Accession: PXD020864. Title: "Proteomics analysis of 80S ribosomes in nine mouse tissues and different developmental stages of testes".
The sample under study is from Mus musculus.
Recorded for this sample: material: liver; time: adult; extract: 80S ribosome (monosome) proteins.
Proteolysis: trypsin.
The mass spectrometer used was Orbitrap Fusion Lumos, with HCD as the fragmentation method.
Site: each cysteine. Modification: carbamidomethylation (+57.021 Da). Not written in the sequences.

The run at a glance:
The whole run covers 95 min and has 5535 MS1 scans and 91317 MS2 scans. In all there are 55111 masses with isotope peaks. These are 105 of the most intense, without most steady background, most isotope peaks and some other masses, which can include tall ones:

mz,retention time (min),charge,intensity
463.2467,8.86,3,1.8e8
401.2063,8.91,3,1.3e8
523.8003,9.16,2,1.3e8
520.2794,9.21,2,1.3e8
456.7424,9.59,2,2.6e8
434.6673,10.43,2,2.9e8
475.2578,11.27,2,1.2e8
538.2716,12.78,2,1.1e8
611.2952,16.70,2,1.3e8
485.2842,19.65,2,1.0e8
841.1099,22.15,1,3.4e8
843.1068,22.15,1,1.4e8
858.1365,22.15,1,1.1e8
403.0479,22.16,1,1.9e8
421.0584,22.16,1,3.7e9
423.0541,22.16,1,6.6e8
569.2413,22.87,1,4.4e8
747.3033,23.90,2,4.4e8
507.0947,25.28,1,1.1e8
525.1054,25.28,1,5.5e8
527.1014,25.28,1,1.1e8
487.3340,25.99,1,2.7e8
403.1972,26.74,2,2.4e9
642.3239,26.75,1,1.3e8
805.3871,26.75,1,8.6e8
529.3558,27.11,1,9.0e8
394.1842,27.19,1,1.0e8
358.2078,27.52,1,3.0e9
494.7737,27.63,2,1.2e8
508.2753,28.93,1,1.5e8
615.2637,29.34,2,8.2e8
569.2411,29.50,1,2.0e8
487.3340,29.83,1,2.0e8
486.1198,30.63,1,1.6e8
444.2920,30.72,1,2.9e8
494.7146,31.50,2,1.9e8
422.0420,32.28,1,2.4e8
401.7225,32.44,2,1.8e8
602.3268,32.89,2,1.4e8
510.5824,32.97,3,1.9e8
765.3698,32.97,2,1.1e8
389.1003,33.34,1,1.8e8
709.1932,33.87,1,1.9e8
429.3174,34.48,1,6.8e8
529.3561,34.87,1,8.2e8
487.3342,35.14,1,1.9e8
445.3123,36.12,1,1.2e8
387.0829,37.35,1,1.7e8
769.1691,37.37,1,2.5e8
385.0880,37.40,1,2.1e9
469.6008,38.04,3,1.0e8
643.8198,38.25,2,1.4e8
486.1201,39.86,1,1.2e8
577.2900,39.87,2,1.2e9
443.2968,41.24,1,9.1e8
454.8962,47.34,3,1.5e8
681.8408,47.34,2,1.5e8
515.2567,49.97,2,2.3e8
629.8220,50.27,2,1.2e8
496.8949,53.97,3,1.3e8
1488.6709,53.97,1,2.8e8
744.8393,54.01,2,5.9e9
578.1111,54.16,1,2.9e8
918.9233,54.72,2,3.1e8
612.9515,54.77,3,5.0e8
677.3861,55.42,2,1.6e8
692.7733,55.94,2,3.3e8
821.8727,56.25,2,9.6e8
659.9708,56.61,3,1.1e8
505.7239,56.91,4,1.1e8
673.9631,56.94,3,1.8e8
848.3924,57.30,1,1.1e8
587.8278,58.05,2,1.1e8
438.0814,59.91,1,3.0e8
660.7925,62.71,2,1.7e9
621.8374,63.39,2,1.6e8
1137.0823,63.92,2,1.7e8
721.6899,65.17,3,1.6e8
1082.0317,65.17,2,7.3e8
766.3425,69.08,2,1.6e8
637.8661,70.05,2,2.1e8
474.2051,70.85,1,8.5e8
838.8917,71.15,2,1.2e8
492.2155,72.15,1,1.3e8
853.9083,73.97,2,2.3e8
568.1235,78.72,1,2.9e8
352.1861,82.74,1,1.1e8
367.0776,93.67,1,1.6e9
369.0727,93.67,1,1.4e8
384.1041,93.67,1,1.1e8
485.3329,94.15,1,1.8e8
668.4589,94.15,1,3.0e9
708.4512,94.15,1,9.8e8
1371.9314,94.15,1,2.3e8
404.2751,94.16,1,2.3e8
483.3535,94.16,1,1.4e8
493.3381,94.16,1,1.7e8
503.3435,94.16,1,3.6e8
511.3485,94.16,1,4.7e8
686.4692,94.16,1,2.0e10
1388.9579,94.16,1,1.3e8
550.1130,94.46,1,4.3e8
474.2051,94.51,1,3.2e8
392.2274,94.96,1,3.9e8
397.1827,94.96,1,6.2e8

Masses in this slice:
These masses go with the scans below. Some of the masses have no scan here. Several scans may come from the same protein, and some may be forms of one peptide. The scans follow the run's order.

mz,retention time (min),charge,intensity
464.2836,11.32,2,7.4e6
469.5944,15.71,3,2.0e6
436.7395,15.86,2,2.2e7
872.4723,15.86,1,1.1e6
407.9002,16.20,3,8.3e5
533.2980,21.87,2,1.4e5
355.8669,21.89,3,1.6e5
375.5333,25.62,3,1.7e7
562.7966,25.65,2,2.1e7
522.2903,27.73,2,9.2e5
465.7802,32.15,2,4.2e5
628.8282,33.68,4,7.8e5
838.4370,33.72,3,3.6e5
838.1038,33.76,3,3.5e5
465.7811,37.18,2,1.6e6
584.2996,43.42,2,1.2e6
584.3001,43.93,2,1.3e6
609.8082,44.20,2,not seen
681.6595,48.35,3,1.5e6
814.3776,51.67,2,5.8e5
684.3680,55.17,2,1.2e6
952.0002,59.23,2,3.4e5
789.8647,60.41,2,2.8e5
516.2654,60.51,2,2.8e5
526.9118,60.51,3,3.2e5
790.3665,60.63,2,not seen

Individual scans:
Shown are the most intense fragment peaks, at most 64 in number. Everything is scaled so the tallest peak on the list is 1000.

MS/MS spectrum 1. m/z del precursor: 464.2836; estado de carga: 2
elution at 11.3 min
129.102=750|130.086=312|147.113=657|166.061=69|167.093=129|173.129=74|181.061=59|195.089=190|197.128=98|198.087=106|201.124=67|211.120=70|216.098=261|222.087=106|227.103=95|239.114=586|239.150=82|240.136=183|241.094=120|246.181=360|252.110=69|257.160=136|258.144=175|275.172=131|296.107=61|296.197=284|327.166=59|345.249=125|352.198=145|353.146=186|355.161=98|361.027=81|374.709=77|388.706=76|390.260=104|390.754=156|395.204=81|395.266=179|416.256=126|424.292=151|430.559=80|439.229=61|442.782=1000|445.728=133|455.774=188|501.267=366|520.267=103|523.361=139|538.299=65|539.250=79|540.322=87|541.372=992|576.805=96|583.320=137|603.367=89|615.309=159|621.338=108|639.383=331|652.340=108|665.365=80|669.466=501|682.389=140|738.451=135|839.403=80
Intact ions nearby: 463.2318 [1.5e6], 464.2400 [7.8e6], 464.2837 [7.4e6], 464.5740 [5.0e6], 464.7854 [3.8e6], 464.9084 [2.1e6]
Top candidate: [Carbamyl]-SQKPVVVK (90%)
Source protein: Large ribosomal subunit protein eL28 (Rpl28, P41105)
Assigned peaks: y_1-H2O 129.102; y_1-NH3 130.086; y_1 147.113; b_2-H2O 241.094; y_2 246.181; internal PVV 296.197; y_3 345.249; y_7-NH3++ 390.754; internal PVVV 395.266; internal KPVV 424.292; precursor-NH3++ 455.774; y_5 541.372; b_5 583.320; b_6-NH3 665.365; y_6 669.466; b_6 682.389

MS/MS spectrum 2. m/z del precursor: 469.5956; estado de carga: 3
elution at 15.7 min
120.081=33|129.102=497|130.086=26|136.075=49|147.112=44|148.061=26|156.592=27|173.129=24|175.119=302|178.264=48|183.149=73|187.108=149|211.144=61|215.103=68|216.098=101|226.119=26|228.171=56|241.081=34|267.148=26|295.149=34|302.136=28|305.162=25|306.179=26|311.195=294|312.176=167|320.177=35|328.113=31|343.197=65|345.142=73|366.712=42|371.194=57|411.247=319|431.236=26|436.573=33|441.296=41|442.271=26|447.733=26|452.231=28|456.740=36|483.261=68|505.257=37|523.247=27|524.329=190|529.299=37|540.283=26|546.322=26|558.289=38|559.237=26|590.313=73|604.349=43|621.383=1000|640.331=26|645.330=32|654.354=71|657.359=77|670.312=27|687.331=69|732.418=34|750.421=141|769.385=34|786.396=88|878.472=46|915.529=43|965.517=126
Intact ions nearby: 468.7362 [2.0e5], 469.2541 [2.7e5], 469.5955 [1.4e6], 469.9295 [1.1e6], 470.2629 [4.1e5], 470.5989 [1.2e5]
Top candidate: VKDVSQEPLVHR (99%)
Source protein: ATP-binding cassette sub-family A member 6 (Abca6, Q8K441)
Assigned peaks: y_2++ 156.592; y_1 175.119; internal VS 187.108; b_2-NH3 211.144; internal DV 215.103; internal SQ 216.098; b_2 228.171; y_2-NH3 295.149; internal DVS 302.136; y_5++ 311.195; y_2 312.176; b_6-H2O++ 320.177; b_3 343.197; internal SQE 345.142; y_6-H2O++ 366.712; y_3 411.247; y_7-NH3++ 431.236; y_11+++ 436.573; b_4 442.271; y_8++ 483.261; y_4 524.329; b_5 529.299; y_10++ 590.313; y_5-NH3 604.349; y_5 621.383; b_6-NH3 640.331; y_11++ 654.354; b_6 657.359; y_6-H2O 732.418; y_6 750.421; b_7-NH3 769.385; b_7 786.396; y_7 878.472; y_8 965.517

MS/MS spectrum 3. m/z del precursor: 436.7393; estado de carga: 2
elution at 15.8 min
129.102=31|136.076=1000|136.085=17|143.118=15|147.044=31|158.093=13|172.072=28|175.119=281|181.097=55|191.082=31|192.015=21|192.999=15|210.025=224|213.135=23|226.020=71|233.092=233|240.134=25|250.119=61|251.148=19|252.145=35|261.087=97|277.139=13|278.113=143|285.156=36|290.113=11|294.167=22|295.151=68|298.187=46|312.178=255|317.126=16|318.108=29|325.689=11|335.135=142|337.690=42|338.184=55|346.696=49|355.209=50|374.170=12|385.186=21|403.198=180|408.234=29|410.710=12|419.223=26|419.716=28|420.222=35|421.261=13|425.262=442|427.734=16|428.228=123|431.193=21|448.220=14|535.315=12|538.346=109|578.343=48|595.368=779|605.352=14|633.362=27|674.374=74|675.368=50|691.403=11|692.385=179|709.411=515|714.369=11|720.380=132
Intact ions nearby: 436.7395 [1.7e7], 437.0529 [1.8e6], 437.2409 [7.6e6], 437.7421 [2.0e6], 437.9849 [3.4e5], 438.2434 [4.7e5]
Top candidate: YNGLIHR (99%)
Source protein: Large ribosomal subunit protein eL28 (Rpl28, P41105)
Assigned peaks: Imm-Y 136.076; y_1-NH3 158.093; internal NG 172.072; y_1 175.119; a_2 250.119; internal IH 251.148; b_2-NH3 261.087; b_2 278.113; internal NGL 285.156; y_2-H2O 294.167; y_2-NH3 295.151; y_5++ 298.187; y_2 312.178; b_3-H2O 317.126; b_3-NH3 318.108; b_3 335.135; y_6-NH3++ 346.696; y_6++ 355.209; y_3-NH3 408.234; a_4 420.222; y_3 425.262; precursor-H2O++ 427.734; precursor-NH3++ 428.228; b_4-NH3 431.193; b_4 448.220; y_4 538.346; y_5-NH3 578.343; y_5 595.368; y_6-NH3 692.385; y_6 709.411

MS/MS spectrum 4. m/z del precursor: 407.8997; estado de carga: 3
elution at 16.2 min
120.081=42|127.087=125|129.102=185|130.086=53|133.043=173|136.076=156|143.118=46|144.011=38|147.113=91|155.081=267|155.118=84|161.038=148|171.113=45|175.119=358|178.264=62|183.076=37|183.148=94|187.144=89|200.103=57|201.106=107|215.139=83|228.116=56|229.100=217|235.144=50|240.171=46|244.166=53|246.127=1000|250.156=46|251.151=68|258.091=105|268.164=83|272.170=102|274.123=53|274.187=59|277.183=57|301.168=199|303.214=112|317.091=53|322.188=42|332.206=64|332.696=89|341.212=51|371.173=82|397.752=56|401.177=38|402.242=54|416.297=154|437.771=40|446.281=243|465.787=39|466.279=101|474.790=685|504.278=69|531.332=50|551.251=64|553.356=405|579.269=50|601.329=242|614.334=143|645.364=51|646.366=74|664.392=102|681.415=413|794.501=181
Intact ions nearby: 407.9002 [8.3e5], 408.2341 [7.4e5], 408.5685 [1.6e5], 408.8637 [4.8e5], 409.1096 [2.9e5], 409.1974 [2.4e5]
Top candidate: CIGPIQHLKR (99%)
Source protein: ATP-binding cassette sub-family A member 6 (Abca6, Q8K441)
Assigned peaks: internal GP-CO 127.087; a_1 133.043; internal IG-CO 143.118; internal GP 155.081; internal IG 171.113; y_1 175.119; a_2 246.127; internal HL 251.151; internal IGP 268.164; b_2 274.123; y_4++ 277.183; y_2 303.214; y_5-NH3++ 332.696; y_5++ 341.212; y_6++ 397.752; y_3 416.297; y_7-NH3++ 437.771; y_7++ 446.281; y_8-NH3++ 466.279; y_8++ 474.790; y_9++ 531.332; y_4 553.356; y_5-NH3 664.392; y_5 681.415; y_6 794.501

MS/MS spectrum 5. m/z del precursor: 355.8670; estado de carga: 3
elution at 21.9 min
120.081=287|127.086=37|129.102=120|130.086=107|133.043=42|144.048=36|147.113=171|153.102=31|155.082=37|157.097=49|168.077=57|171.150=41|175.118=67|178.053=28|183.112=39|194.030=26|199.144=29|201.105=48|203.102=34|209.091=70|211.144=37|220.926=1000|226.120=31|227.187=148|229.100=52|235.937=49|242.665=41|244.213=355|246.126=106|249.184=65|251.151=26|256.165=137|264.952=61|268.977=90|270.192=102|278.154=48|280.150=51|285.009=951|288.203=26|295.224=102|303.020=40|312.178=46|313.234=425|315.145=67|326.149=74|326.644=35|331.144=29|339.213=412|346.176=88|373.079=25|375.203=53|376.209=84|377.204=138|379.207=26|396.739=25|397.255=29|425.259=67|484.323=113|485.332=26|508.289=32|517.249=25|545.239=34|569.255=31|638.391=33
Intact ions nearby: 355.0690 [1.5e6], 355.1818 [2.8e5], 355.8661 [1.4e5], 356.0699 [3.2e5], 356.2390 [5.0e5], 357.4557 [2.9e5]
Against scan 4, the neutral mass is about 156.10 Da lighter. Shifted by that mass, divided by the ion's charge: that scan's y_2 to 147.113 (y_1 here), y_4 to 397.255 (y_3 here), y_6 to 638.391 (y_5 here), y_8++ to 396.739 (y_7++ here).
Top candidate: CIGPIQHLK (90%)
Source protein: ATP-binding cassette sub-family A member 6 (Abca6, Q8K441)
Assigned peaks: y_1-H2O 129.102; y_1-NH3 130.086; a_1 133.043; y_1 147.113; a_2 246.126; b_3 331.144; y_7++ 396.739; y_3 397.255; y_4-NH3 508.289; y_5 638.391

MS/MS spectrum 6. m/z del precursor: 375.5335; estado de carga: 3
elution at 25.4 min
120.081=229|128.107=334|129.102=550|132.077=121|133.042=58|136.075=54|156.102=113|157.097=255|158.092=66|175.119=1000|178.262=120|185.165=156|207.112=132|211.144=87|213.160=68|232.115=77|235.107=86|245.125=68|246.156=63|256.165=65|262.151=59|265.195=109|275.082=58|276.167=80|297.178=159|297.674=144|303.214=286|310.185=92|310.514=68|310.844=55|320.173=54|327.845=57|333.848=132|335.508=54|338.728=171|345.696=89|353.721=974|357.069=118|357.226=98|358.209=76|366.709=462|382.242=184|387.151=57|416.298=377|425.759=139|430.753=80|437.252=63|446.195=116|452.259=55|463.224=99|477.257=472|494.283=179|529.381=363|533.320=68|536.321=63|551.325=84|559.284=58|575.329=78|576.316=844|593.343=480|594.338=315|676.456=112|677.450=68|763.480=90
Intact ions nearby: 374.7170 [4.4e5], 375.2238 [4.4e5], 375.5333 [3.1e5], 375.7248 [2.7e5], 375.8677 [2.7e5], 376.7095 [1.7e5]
Top candidate: NCSSFLIKR (99%)
Source protein: Large ribosomal subunit protein eL28 (Rpl28, P41105)
Assigned peaks: Imm-F 120.081; Imm-C(cam) 133.042; y_1-NH3 158.092; y_1 175.119; y_4++ 265.195; b_2 275.082; y_2 303.214; y_5++ 338.728; y_6++ 382.242; y_3 416.298; y_7++ 425.759; y_4 529.381; y_5 676.456; y_6 763.480

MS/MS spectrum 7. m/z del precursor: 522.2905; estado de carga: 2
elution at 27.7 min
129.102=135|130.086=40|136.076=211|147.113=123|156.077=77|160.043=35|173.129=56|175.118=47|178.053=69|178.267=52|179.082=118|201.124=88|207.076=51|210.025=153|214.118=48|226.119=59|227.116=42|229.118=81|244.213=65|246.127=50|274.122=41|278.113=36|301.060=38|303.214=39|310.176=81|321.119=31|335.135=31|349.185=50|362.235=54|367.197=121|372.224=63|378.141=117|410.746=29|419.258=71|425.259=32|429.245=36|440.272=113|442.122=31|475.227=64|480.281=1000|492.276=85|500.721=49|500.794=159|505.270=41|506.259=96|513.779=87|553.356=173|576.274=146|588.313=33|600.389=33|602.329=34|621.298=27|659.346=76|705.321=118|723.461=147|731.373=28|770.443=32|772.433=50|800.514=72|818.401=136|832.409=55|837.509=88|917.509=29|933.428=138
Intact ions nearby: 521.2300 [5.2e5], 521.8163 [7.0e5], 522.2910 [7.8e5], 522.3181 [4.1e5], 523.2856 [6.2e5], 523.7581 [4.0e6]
Top candidate: [Carbamyl]-YNGLIHRK (90%)
Source protein: Large ribosomal subunit protein eL28 (Rpl28, P41105)
Assigned peaks: y_1-H2O 129.102; y_1-NH3 130.086; Imm-Y 136.076; y_1 147.113; a_1 179.082; b_1 207.076; y_2 303.214; b_2 321.119; y_6++ 362.235; b_3 378.141; y_7-NH3++ 410.746; y_7++ 419.258; y_3 440.272; precursor-NH3++ 513.779; y_4 553.356; y_6 723.461; y_7 837.509

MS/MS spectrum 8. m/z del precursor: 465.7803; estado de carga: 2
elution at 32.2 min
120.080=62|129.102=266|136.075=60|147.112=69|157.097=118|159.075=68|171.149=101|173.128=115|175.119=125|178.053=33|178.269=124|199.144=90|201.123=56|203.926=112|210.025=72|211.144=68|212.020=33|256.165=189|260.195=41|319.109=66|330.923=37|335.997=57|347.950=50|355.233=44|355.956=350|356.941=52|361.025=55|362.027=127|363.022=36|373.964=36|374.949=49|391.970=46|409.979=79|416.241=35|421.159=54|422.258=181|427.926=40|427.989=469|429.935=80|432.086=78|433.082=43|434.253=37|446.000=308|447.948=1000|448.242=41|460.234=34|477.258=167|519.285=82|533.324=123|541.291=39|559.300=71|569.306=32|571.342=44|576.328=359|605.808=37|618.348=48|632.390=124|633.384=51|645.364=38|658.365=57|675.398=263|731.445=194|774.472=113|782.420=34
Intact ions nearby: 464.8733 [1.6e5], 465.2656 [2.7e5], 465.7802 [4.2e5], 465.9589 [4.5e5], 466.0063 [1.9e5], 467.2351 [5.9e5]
Top candidate: GVVVVMK[Carbamyl]R (90%)
Source protein: Large ribosomal subunit protein eL28 (Rpl28, P41105)
Assigned peaks: a_2 129.102; b_2 157.097; y_1 175.119; b_3 256.165; b_4 355.233; y_3-NH3 460.234; y_3 477.258; y_4-NH3 559.300; y_4 576.328; y_5-NH3 658.365; y_5 675.398; y_6 774.472

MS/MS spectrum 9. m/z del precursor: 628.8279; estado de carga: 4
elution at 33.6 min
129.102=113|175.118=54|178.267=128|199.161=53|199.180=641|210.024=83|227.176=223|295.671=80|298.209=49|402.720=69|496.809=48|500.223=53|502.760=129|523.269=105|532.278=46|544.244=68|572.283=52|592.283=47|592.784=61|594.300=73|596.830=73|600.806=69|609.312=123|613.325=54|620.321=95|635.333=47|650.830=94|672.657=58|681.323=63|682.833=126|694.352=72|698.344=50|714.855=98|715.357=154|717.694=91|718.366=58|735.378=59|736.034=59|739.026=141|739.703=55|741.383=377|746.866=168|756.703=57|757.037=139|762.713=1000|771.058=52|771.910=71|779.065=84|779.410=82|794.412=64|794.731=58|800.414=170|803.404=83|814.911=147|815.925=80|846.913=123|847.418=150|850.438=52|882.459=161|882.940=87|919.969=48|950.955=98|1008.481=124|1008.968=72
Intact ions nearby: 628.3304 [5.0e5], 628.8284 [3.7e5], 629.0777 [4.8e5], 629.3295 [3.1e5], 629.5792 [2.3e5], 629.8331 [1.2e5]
Top candidate: IIAAKDHASIQM[Oxidation]NVAEVDRTTGR (99%)
Source protein: Small ribosomal subunit protein eS21 (Rps21, Q9CQR2)
Assigned peaks: y_1 175.118; a_2 199.180; b_2 227.176; y_5++ 295.671; b_3 298.209; y_7++ 402.720; y_9++ 502.760; y_21++++ 572.283; y_11-NH3++ 600.806; y_11++ 609.312; y_12-CH4SO++ 650.830; y_18+++ 672.657; y_12++ 682.833; y_19+++ 715.357; y_20+++ 739.026; y_13++ 746.866; y_21+++ 762.713; y_14-H2O++ 794.412; y_22+++ 800.414; y_14++ 803.404; y_15++ 846.913; y_15++ 13C 847.418; y_17++ 950.955; y_18++ 1008.481

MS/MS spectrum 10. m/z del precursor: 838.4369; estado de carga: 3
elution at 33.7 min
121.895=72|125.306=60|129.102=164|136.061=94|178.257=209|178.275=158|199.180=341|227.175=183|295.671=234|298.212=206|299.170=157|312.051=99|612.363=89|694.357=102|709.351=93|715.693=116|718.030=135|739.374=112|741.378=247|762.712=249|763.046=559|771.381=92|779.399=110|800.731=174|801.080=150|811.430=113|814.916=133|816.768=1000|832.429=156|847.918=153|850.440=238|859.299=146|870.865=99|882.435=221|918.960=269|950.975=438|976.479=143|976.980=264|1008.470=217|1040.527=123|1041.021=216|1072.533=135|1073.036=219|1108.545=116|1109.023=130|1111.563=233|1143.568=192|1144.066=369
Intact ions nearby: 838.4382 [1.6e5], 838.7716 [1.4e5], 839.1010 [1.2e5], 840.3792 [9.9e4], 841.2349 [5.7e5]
Top candidate: IIAAKDHASIQM[Oxidation]NVAEVDRTTGR isolated at M+1 (90%)
Source protein: Small ribosomal subunit protein eS21 (Rps21, Q9CQR2)
Assigned peaks: a_2 199.180; b_2 227.175; y_5++ 295.671; b_3 298.212; b_6 612.363; y_21+++ 762.712; y_21+++ 13C 763.046; precursor-CH4SO+++ 816.768; precursor-NH3+++ 832.429; y_16-CH4SO++ 850.440; y_16++ 882.435; y_17++ 950.975; y_18-CH4SO++ 976.479; y_18-CH4SO++ 13C 976.980; y_18++ 1008.470; y_19-CH4SO++ 1040.527; y_19-CH4SO++ 13C 1041.021; y_19++ 1072.533; y_19++ 13C 1073.036; y_21-CH4SO++ 1111.563; y_21++ 1143.568; y_21++ 13C 1144.066

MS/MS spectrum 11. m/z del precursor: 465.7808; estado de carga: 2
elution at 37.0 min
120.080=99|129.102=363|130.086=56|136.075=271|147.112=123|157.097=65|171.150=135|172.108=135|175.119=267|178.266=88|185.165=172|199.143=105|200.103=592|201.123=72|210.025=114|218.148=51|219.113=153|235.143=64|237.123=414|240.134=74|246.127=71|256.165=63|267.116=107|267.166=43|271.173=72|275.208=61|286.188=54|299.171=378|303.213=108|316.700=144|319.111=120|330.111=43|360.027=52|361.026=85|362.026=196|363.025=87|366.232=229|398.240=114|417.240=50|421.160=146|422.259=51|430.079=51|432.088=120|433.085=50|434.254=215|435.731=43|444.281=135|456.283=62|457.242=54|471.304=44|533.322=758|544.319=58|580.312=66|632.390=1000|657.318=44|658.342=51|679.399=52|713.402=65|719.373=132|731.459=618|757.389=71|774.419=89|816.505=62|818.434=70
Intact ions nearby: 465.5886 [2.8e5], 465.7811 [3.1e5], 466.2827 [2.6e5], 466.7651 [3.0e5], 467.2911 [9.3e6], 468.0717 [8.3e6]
Top candidate: [Carbamyl]-GVVVVMKR (85%); none of these (15%)
Source protein: Large ribosomal subunit protein eL28 (Rpl28, P41105)
Assigned peaks: internal VV-CO 171.150; a_2 172.108; y_1 175.119; internal VV 199.143; b_2 200.103; y_4++ 267.166; a_3 271.173; y_2-NH3 286.188; b_3 299.171; y_2 303.213; y_5++ 316.700; y_6++ 366.232; b_4 398.240; y_3 434.254; y_4 533.322; y_5 632.390; y_6 731.459

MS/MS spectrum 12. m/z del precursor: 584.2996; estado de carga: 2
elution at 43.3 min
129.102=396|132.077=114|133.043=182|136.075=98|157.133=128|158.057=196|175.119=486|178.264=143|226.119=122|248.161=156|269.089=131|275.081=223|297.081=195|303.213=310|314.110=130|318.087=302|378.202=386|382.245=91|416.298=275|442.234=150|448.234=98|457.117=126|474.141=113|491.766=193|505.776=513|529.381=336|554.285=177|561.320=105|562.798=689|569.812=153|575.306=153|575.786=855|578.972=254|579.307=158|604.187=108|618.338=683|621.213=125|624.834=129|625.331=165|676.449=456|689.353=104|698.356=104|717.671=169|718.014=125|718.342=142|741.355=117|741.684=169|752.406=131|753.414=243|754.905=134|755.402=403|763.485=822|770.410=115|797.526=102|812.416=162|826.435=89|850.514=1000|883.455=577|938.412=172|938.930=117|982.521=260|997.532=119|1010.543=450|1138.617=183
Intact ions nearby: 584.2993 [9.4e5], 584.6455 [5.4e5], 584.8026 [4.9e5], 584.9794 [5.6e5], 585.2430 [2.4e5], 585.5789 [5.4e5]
Against scan 6, the neutral mass is about 43.01 Da heavier. The peaks in common include scan 6's y_1, y_2, y_3, y_4, y_5, y_6 and y_6++. Moved by the same mass: that scan's b_2 to 318.087.
Top candidate: [Carbamyl]-NCSSFLIKR (90%)
Source protein: Large ribosomal subunit protein eL28 (Rpl28, P41105)
Assigned peaks: Imm-C(cam) 133.043; b_1 158.057; y_1 175.119; y_2 303.213; b_2 318.087; y_6++ 382.245; y_3 416.298; b_4-H2O 474.141; y_8++ 505.776; y_4 529.381; precursor-NH3++ 575.786; b_5-H2O 621.213; y_5 676.449; y_6 763.485; y_7 850.514; y_8 1010.543

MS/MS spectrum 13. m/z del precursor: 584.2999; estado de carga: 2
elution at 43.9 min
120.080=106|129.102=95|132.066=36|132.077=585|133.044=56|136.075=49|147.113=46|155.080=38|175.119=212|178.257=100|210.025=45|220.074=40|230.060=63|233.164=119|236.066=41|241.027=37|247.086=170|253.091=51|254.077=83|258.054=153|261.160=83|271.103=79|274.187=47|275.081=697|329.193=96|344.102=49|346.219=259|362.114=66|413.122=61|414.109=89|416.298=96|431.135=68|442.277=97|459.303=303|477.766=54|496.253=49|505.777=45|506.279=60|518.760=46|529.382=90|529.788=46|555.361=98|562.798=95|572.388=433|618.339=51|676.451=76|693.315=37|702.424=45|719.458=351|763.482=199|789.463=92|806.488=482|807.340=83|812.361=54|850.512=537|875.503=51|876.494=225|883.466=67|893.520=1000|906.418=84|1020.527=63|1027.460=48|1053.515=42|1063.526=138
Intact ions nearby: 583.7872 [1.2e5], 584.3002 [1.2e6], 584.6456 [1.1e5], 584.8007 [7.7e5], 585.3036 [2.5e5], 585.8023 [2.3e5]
Relative to scan 6, this peptide measures about 43.01 Da heavier. The peaks in common include scan 6's b_2 and y_1. Moved by the same mass: that scan's y_2 to 346.219, y_3 to 459.303, y_4 to 572.388, y_5 to 719.458, y_6 to 806.488.
Top candidate: NCSSFLIK[Carbamyl]R (90%)
Source protein: Large ribosomal subunit protein eL28 (Rpl28, P41105)
Assigned peaks: Imm-F 120.080; Imm-C(cam) 133.044; y_1 175.119; internal FL-CO 233.164; a_2 247.086; b_2-NH3 258.054; internal FL 261.160; b_2 275.081; y_2-NH3 329.193; b_3-H2O 344.102; y_2 346.219; b_3 362.114; b_4-H2O 431.135; y_3-NH3 442.277; y_3 459.303; y_4-NH3 555.361; y_4 572.388; y_5-NH3 702.424; y_5 719.458; y_6-NH3 789.463; y_6 806.488; y_7-H2O 875.503; y_7-NH3 876.494; y_7 893.520

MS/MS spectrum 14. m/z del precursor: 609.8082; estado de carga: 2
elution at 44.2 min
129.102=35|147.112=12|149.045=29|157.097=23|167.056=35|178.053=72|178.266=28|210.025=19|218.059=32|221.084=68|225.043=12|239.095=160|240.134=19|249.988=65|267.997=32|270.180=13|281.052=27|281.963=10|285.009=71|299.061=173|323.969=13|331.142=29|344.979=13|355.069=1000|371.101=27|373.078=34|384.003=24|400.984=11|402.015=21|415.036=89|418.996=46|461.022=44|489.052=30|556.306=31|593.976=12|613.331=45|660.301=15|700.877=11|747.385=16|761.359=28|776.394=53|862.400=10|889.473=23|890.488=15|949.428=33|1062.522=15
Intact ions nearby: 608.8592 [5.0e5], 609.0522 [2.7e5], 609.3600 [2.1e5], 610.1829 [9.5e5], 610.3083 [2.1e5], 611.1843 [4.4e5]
Top candidate: [Carbamyl]-IISTTNGGQER (40%); none of these (60%)
Source protein: Amine oxidase [flavin-containing] B (Maob, Q8BW75), if the peptide is right
Assigned peaks: a_1 129.102; b_1 157.097; b_2 270.180; y_6 660.301; y_7 761.359; y_8 862.400; y_9 949.428; y_10 1062.522

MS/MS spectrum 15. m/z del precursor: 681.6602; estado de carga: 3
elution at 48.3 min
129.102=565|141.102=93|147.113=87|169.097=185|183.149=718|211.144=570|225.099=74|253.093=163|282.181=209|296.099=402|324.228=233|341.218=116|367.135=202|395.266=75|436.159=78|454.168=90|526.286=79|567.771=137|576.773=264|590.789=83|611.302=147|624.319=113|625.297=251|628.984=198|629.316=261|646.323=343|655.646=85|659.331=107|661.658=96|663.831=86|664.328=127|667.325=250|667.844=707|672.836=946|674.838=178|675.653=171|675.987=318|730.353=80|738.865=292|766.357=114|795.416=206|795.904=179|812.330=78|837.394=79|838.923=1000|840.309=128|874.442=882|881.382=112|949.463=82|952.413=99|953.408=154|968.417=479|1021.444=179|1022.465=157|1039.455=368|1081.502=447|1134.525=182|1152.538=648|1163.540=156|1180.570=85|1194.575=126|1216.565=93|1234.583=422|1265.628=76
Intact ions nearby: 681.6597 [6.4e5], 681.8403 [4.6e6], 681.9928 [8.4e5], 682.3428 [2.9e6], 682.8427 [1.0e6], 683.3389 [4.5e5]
Top candidate: [Carbamyl]-DHASIQMNVAEVDRTTGR (30%); none of these (70%)
Source protein: Small ribosomal subunit protein eS21 (Rps21, Q9CQR2), if the peptide is right
Assigned peaks: b_2 296.099; b_3 367.135; b_4-H2O 436.159; b_4 454.168; y_17+++ 628.984; y_17+++ 13C 629.316; y_12++ 674.838; precursor-H2O+++ 675.653; precursor-NH3+++ 675.987; y_13-NH3++ 730.353; y_13++ 738.865; y_15++ 838.923; y_16++ 874.442; b_9-H2O 1021.444; b_9 1039.455

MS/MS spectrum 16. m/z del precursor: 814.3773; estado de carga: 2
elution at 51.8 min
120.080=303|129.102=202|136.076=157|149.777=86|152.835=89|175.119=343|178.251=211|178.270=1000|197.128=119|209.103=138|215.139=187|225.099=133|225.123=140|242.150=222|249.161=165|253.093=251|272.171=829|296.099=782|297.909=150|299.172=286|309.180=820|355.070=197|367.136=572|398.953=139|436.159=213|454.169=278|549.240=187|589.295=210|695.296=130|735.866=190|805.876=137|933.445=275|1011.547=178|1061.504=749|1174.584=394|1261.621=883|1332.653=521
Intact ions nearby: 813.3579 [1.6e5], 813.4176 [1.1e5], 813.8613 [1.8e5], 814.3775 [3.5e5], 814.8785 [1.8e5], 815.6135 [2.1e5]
Top candidate: [Carbamyl]-DHASIQMNVAEVDR (90%)
Source protein: Small ribosomal subunit protein eS21 (Rps21, Q9CQR2)
Assigned peaks: y_1 175.119; internal HA 209.103; internal IQ 242.150; b_2 296.099; b_3 367.136; b_4-H2O 436.159; b_4 454.169; b_5-H2O 549.240; y_5 589.295; y_8 933.445; y_9 1061.504; y_10 1174.584; y_11 1261.621; y_12 1332.653

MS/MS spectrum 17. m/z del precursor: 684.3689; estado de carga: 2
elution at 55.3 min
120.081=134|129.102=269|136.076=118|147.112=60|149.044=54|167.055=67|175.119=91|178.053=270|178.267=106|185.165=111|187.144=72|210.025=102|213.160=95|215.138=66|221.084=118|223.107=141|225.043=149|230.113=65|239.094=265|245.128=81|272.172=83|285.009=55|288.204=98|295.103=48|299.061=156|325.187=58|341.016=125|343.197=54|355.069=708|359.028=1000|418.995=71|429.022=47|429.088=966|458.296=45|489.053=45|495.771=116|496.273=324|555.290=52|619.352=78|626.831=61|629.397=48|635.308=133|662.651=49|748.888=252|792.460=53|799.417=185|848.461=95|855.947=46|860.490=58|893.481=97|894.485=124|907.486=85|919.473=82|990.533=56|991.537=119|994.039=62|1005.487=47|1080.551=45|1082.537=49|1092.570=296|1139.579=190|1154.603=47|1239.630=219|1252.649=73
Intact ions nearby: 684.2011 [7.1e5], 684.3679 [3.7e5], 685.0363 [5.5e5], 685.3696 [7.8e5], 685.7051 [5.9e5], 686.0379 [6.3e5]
Top candidate: KFGQDYVLELR (90%)
Source protein: ATP-binding cassette sub-family A member 6 (Abca6, Q8K441)
Assigned peaks: Imm-F 120.081; Imm-Y 136.076; y_1 175.119; y_2 288.204; y_5 629.397; y_6 792.460; y_7 907.486; y_9 1092.570; y_10 1239.630

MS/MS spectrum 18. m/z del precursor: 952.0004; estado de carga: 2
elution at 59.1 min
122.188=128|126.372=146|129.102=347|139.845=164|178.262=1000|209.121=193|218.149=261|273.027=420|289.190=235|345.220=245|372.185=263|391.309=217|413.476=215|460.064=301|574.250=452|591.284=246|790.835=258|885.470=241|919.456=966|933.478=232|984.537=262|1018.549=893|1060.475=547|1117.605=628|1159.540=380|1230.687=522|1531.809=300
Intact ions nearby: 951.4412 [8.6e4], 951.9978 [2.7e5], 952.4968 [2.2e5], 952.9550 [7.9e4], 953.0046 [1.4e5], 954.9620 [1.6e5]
Top candidate: [Acetyl]-SNKSDVIVVGGGISGMAAAK (90%)
Source protein: Amine oxidase [flavin-containing] B (Maob, Q8BW75)
Assigned peaks: y_1-H2O 129.102; y_2 218.149; y_3 289.190; b_3 372.185; b_5 574.250; b_8 885.470; y_11 919.456; b_9 984.537; y_12 1018.549; y_13 1117.605; y_14 1230.687; y_17 1531.809

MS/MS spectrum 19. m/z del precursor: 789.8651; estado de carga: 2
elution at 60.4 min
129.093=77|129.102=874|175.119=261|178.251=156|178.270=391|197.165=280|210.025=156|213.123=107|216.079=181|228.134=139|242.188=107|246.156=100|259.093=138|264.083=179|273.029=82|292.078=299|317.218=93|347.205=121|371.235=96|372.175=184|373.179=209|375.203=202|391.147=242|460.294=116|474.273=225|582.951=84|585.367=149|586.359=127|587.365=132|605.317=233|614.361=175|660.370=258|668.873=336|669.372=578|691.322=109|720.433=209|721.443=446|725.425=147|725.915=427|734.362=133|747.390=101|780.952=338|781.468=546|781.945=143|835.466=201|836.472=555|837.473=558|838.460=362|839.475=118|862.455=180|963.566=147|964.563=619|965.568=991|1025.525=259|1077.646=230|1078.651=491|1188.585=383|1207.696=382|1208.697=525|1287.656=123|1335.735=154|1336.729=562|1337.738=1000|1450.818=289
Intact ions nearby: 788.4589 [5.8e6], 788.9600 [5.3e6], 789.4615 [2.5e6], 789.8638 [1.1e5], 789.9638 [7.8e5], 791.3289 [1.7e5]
Top candidate: CMVYYKEPFWR (90%)
Source protein: Amine oxidase [flavin-containing] B (Maob, Q8BW75)
Assigned peaks: y_1 175.119; a_2 264.083; b_2 292.078; b_3 391.147; y_4 605.317; y_5 734.362; y_6 862.455; y_7 1025.525; y_8 1188.585; y_9 1287.656

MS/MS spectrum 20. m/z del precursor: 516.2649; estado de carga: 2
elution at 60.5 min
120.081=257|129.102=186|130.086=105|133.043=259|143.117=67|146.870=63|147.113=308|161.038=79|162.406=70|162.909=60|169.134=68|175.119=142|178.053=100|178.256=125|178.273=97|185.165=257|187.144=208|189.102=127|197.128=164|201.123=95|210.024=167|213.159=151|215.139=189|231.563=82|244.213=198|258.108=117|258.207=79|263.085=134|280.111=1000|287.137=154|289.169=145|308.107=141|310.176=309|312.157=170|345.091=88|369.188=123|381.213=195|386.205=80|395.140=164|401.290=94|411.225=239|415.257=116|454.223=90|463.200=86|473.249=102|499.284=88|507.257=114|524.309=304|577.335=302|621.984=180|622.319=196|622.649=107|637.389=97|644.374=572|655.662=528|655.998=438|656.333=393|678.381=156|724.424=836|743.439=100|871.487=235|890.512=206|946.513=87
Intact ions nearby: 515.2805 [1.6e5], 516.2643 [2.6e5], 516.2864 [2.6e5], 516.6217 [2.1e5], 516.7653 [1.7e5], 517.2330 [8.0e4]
Top candidate: CFSLLTYK (99%)
Source protein: ATP-binding cassette sub-family A member 6 (Abca6, Q8K441)
Assigned peaks: Imm-F 120.081; y_1-H2O 129.102; y_1-NH3 130.086; a_1 133.043; y_1 147.113; a_2 280.111; b_2 308.107; y_2 310.176; b_3 395.140; y_3 411.225; internal SLLT 415.257; precursor-H2O++ 507.257; y_4 524.309; y_5 637.389; y_6 724.424; y_7 871.487

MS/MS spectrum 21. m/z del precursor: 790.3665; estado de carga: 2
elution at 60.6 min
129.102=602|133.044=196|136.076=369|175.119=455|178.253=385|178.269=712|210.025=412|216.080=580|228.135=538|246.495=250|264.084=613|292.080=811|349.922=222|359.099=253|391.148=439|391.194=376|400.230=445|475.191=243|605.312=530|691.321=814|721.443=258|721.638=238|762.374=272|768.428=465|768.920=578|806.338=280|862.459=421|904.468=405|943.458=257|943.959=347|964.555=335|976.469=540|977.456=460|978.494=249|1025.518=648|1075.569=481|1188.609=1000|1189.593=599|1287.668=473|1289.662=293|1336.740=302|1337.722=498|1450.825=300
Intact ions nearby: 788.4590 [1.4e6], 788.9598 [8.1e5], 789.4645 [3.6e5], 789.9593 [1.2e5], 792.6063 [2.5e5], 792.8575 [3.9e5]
Top candidate: CMVYYKEPFWR isolated at M+1 (99%)
Source protein: Amine oxidase [flavin-containing] B (Maob, Q8BW75)
Assigned peaks: a_1 133.044; Imm-Y 136.076; y_1 175.119; a_2 264.084; b_2 292.080; b_3 391.148; y_4 605.312; y_6 862.459; y_7 1025.518; y_9 1287.668

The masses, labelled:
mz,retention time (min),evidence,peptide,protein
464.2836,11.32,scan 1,[Carbamyl]-SQKPVVVK,Rpl28
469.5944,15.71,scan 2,VKDVSQEPLVHR,Abca6
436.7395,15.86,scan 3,YNGLIHR,Rpl28
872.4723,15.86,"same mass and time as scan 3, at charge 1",YNGLIHR,Rpl28
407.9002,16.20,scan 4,CIGPIQHLKR,Abca6
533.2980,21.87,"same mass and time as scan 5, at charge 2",CIGPIQHLK,Abca6
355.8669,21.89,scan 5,CIGPIQHLK,Abca6
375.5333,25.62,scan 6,NCSSFLIKR,Rpl28
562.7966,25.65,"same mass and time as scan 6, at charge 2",NCSSFLIKR,Rpl28
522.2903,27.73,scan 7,[Carbamyl]-YNGLIHRK,Rpl28
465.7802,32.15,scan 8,GVVVVMK[Carbamyl]R,Rpl28
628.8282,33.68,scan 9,IIAAKDHASIQM[Oxidation]NVAEVDRTTGR,Rps21
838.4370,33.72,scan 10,IIAAKDHASIQM[Oxidation]NVAEVDRTTGR isolated at M+1,Rps21
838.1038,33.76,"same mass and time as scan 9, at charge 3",IIAAKDHASIQM[Oxidation]NVAEVDRTTGR,Rps21
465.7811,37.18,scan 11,[Carbamyl]-GVVVVMKR,Rpl28
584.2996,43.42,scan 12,[Carbamyl]-NCSSFLIKR,Rpl28
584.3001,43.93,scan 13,NCSSFLIK[Carbamyl]R,Rpl28
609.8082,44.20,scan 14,[Carbamyl]-IISTTNGGQER (only a guess),"Maob, if the peptide is right"
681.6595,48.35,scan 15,[Carbamyl]-DHASIQMNVAEVDRTTGR (only a guess),"Rps21, if the peptide is right"
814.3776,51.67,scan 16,[Carbamyl]-DHASIQMNVAEVDR,Rps21
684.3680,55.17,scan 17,KFGQDYVLELR,Abca6
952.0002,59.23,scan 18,[Acetyl]-SNKSDVIVVGGGISGMAAAK,Maob
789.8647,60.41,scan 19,CMVYYKEPFWR,Maob
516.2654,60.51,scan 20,CFSLLTYK,Abca6
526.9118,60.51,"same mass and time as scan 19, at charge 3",CMVYYKEPFWR,Maob
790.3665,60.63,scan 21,CMVYYKEPFWR isolated at M+1,Maob

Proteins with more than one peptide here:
- Scans 1, 3, 6, 7, 8, 11, 12 and 13: 5 peptides of Large ribosomal subunit protein eL28 (Rpl28, P41105). These scans cover residues 12-20, 40-47, 59-66 and 120-127 of its 137 residues.
- Scans 2, 4, 5, 17 and 20: 5 peptides of ATP-binding cassette sub-family A member 6 (Abca6, Q8K441). These scans cover residues 1500-1532 and 1547-1554 of its 1624 residues.
- Scans 9, 10 and 16: 2 peptides of Small ribosomal subunit protein eS21 (Rps21, Q9CQR2). These scans cover residues 23-45 of its 83 residues. Scan 15 may belong here too.
- Scans 18, 19 and 21: 2 peptides of Amine oxidase [flavin-containing] B (Maob, Q8BW75). These scans cover residues 2-21 and 297-307 of its 520 residues. Scan 14 may belong here too.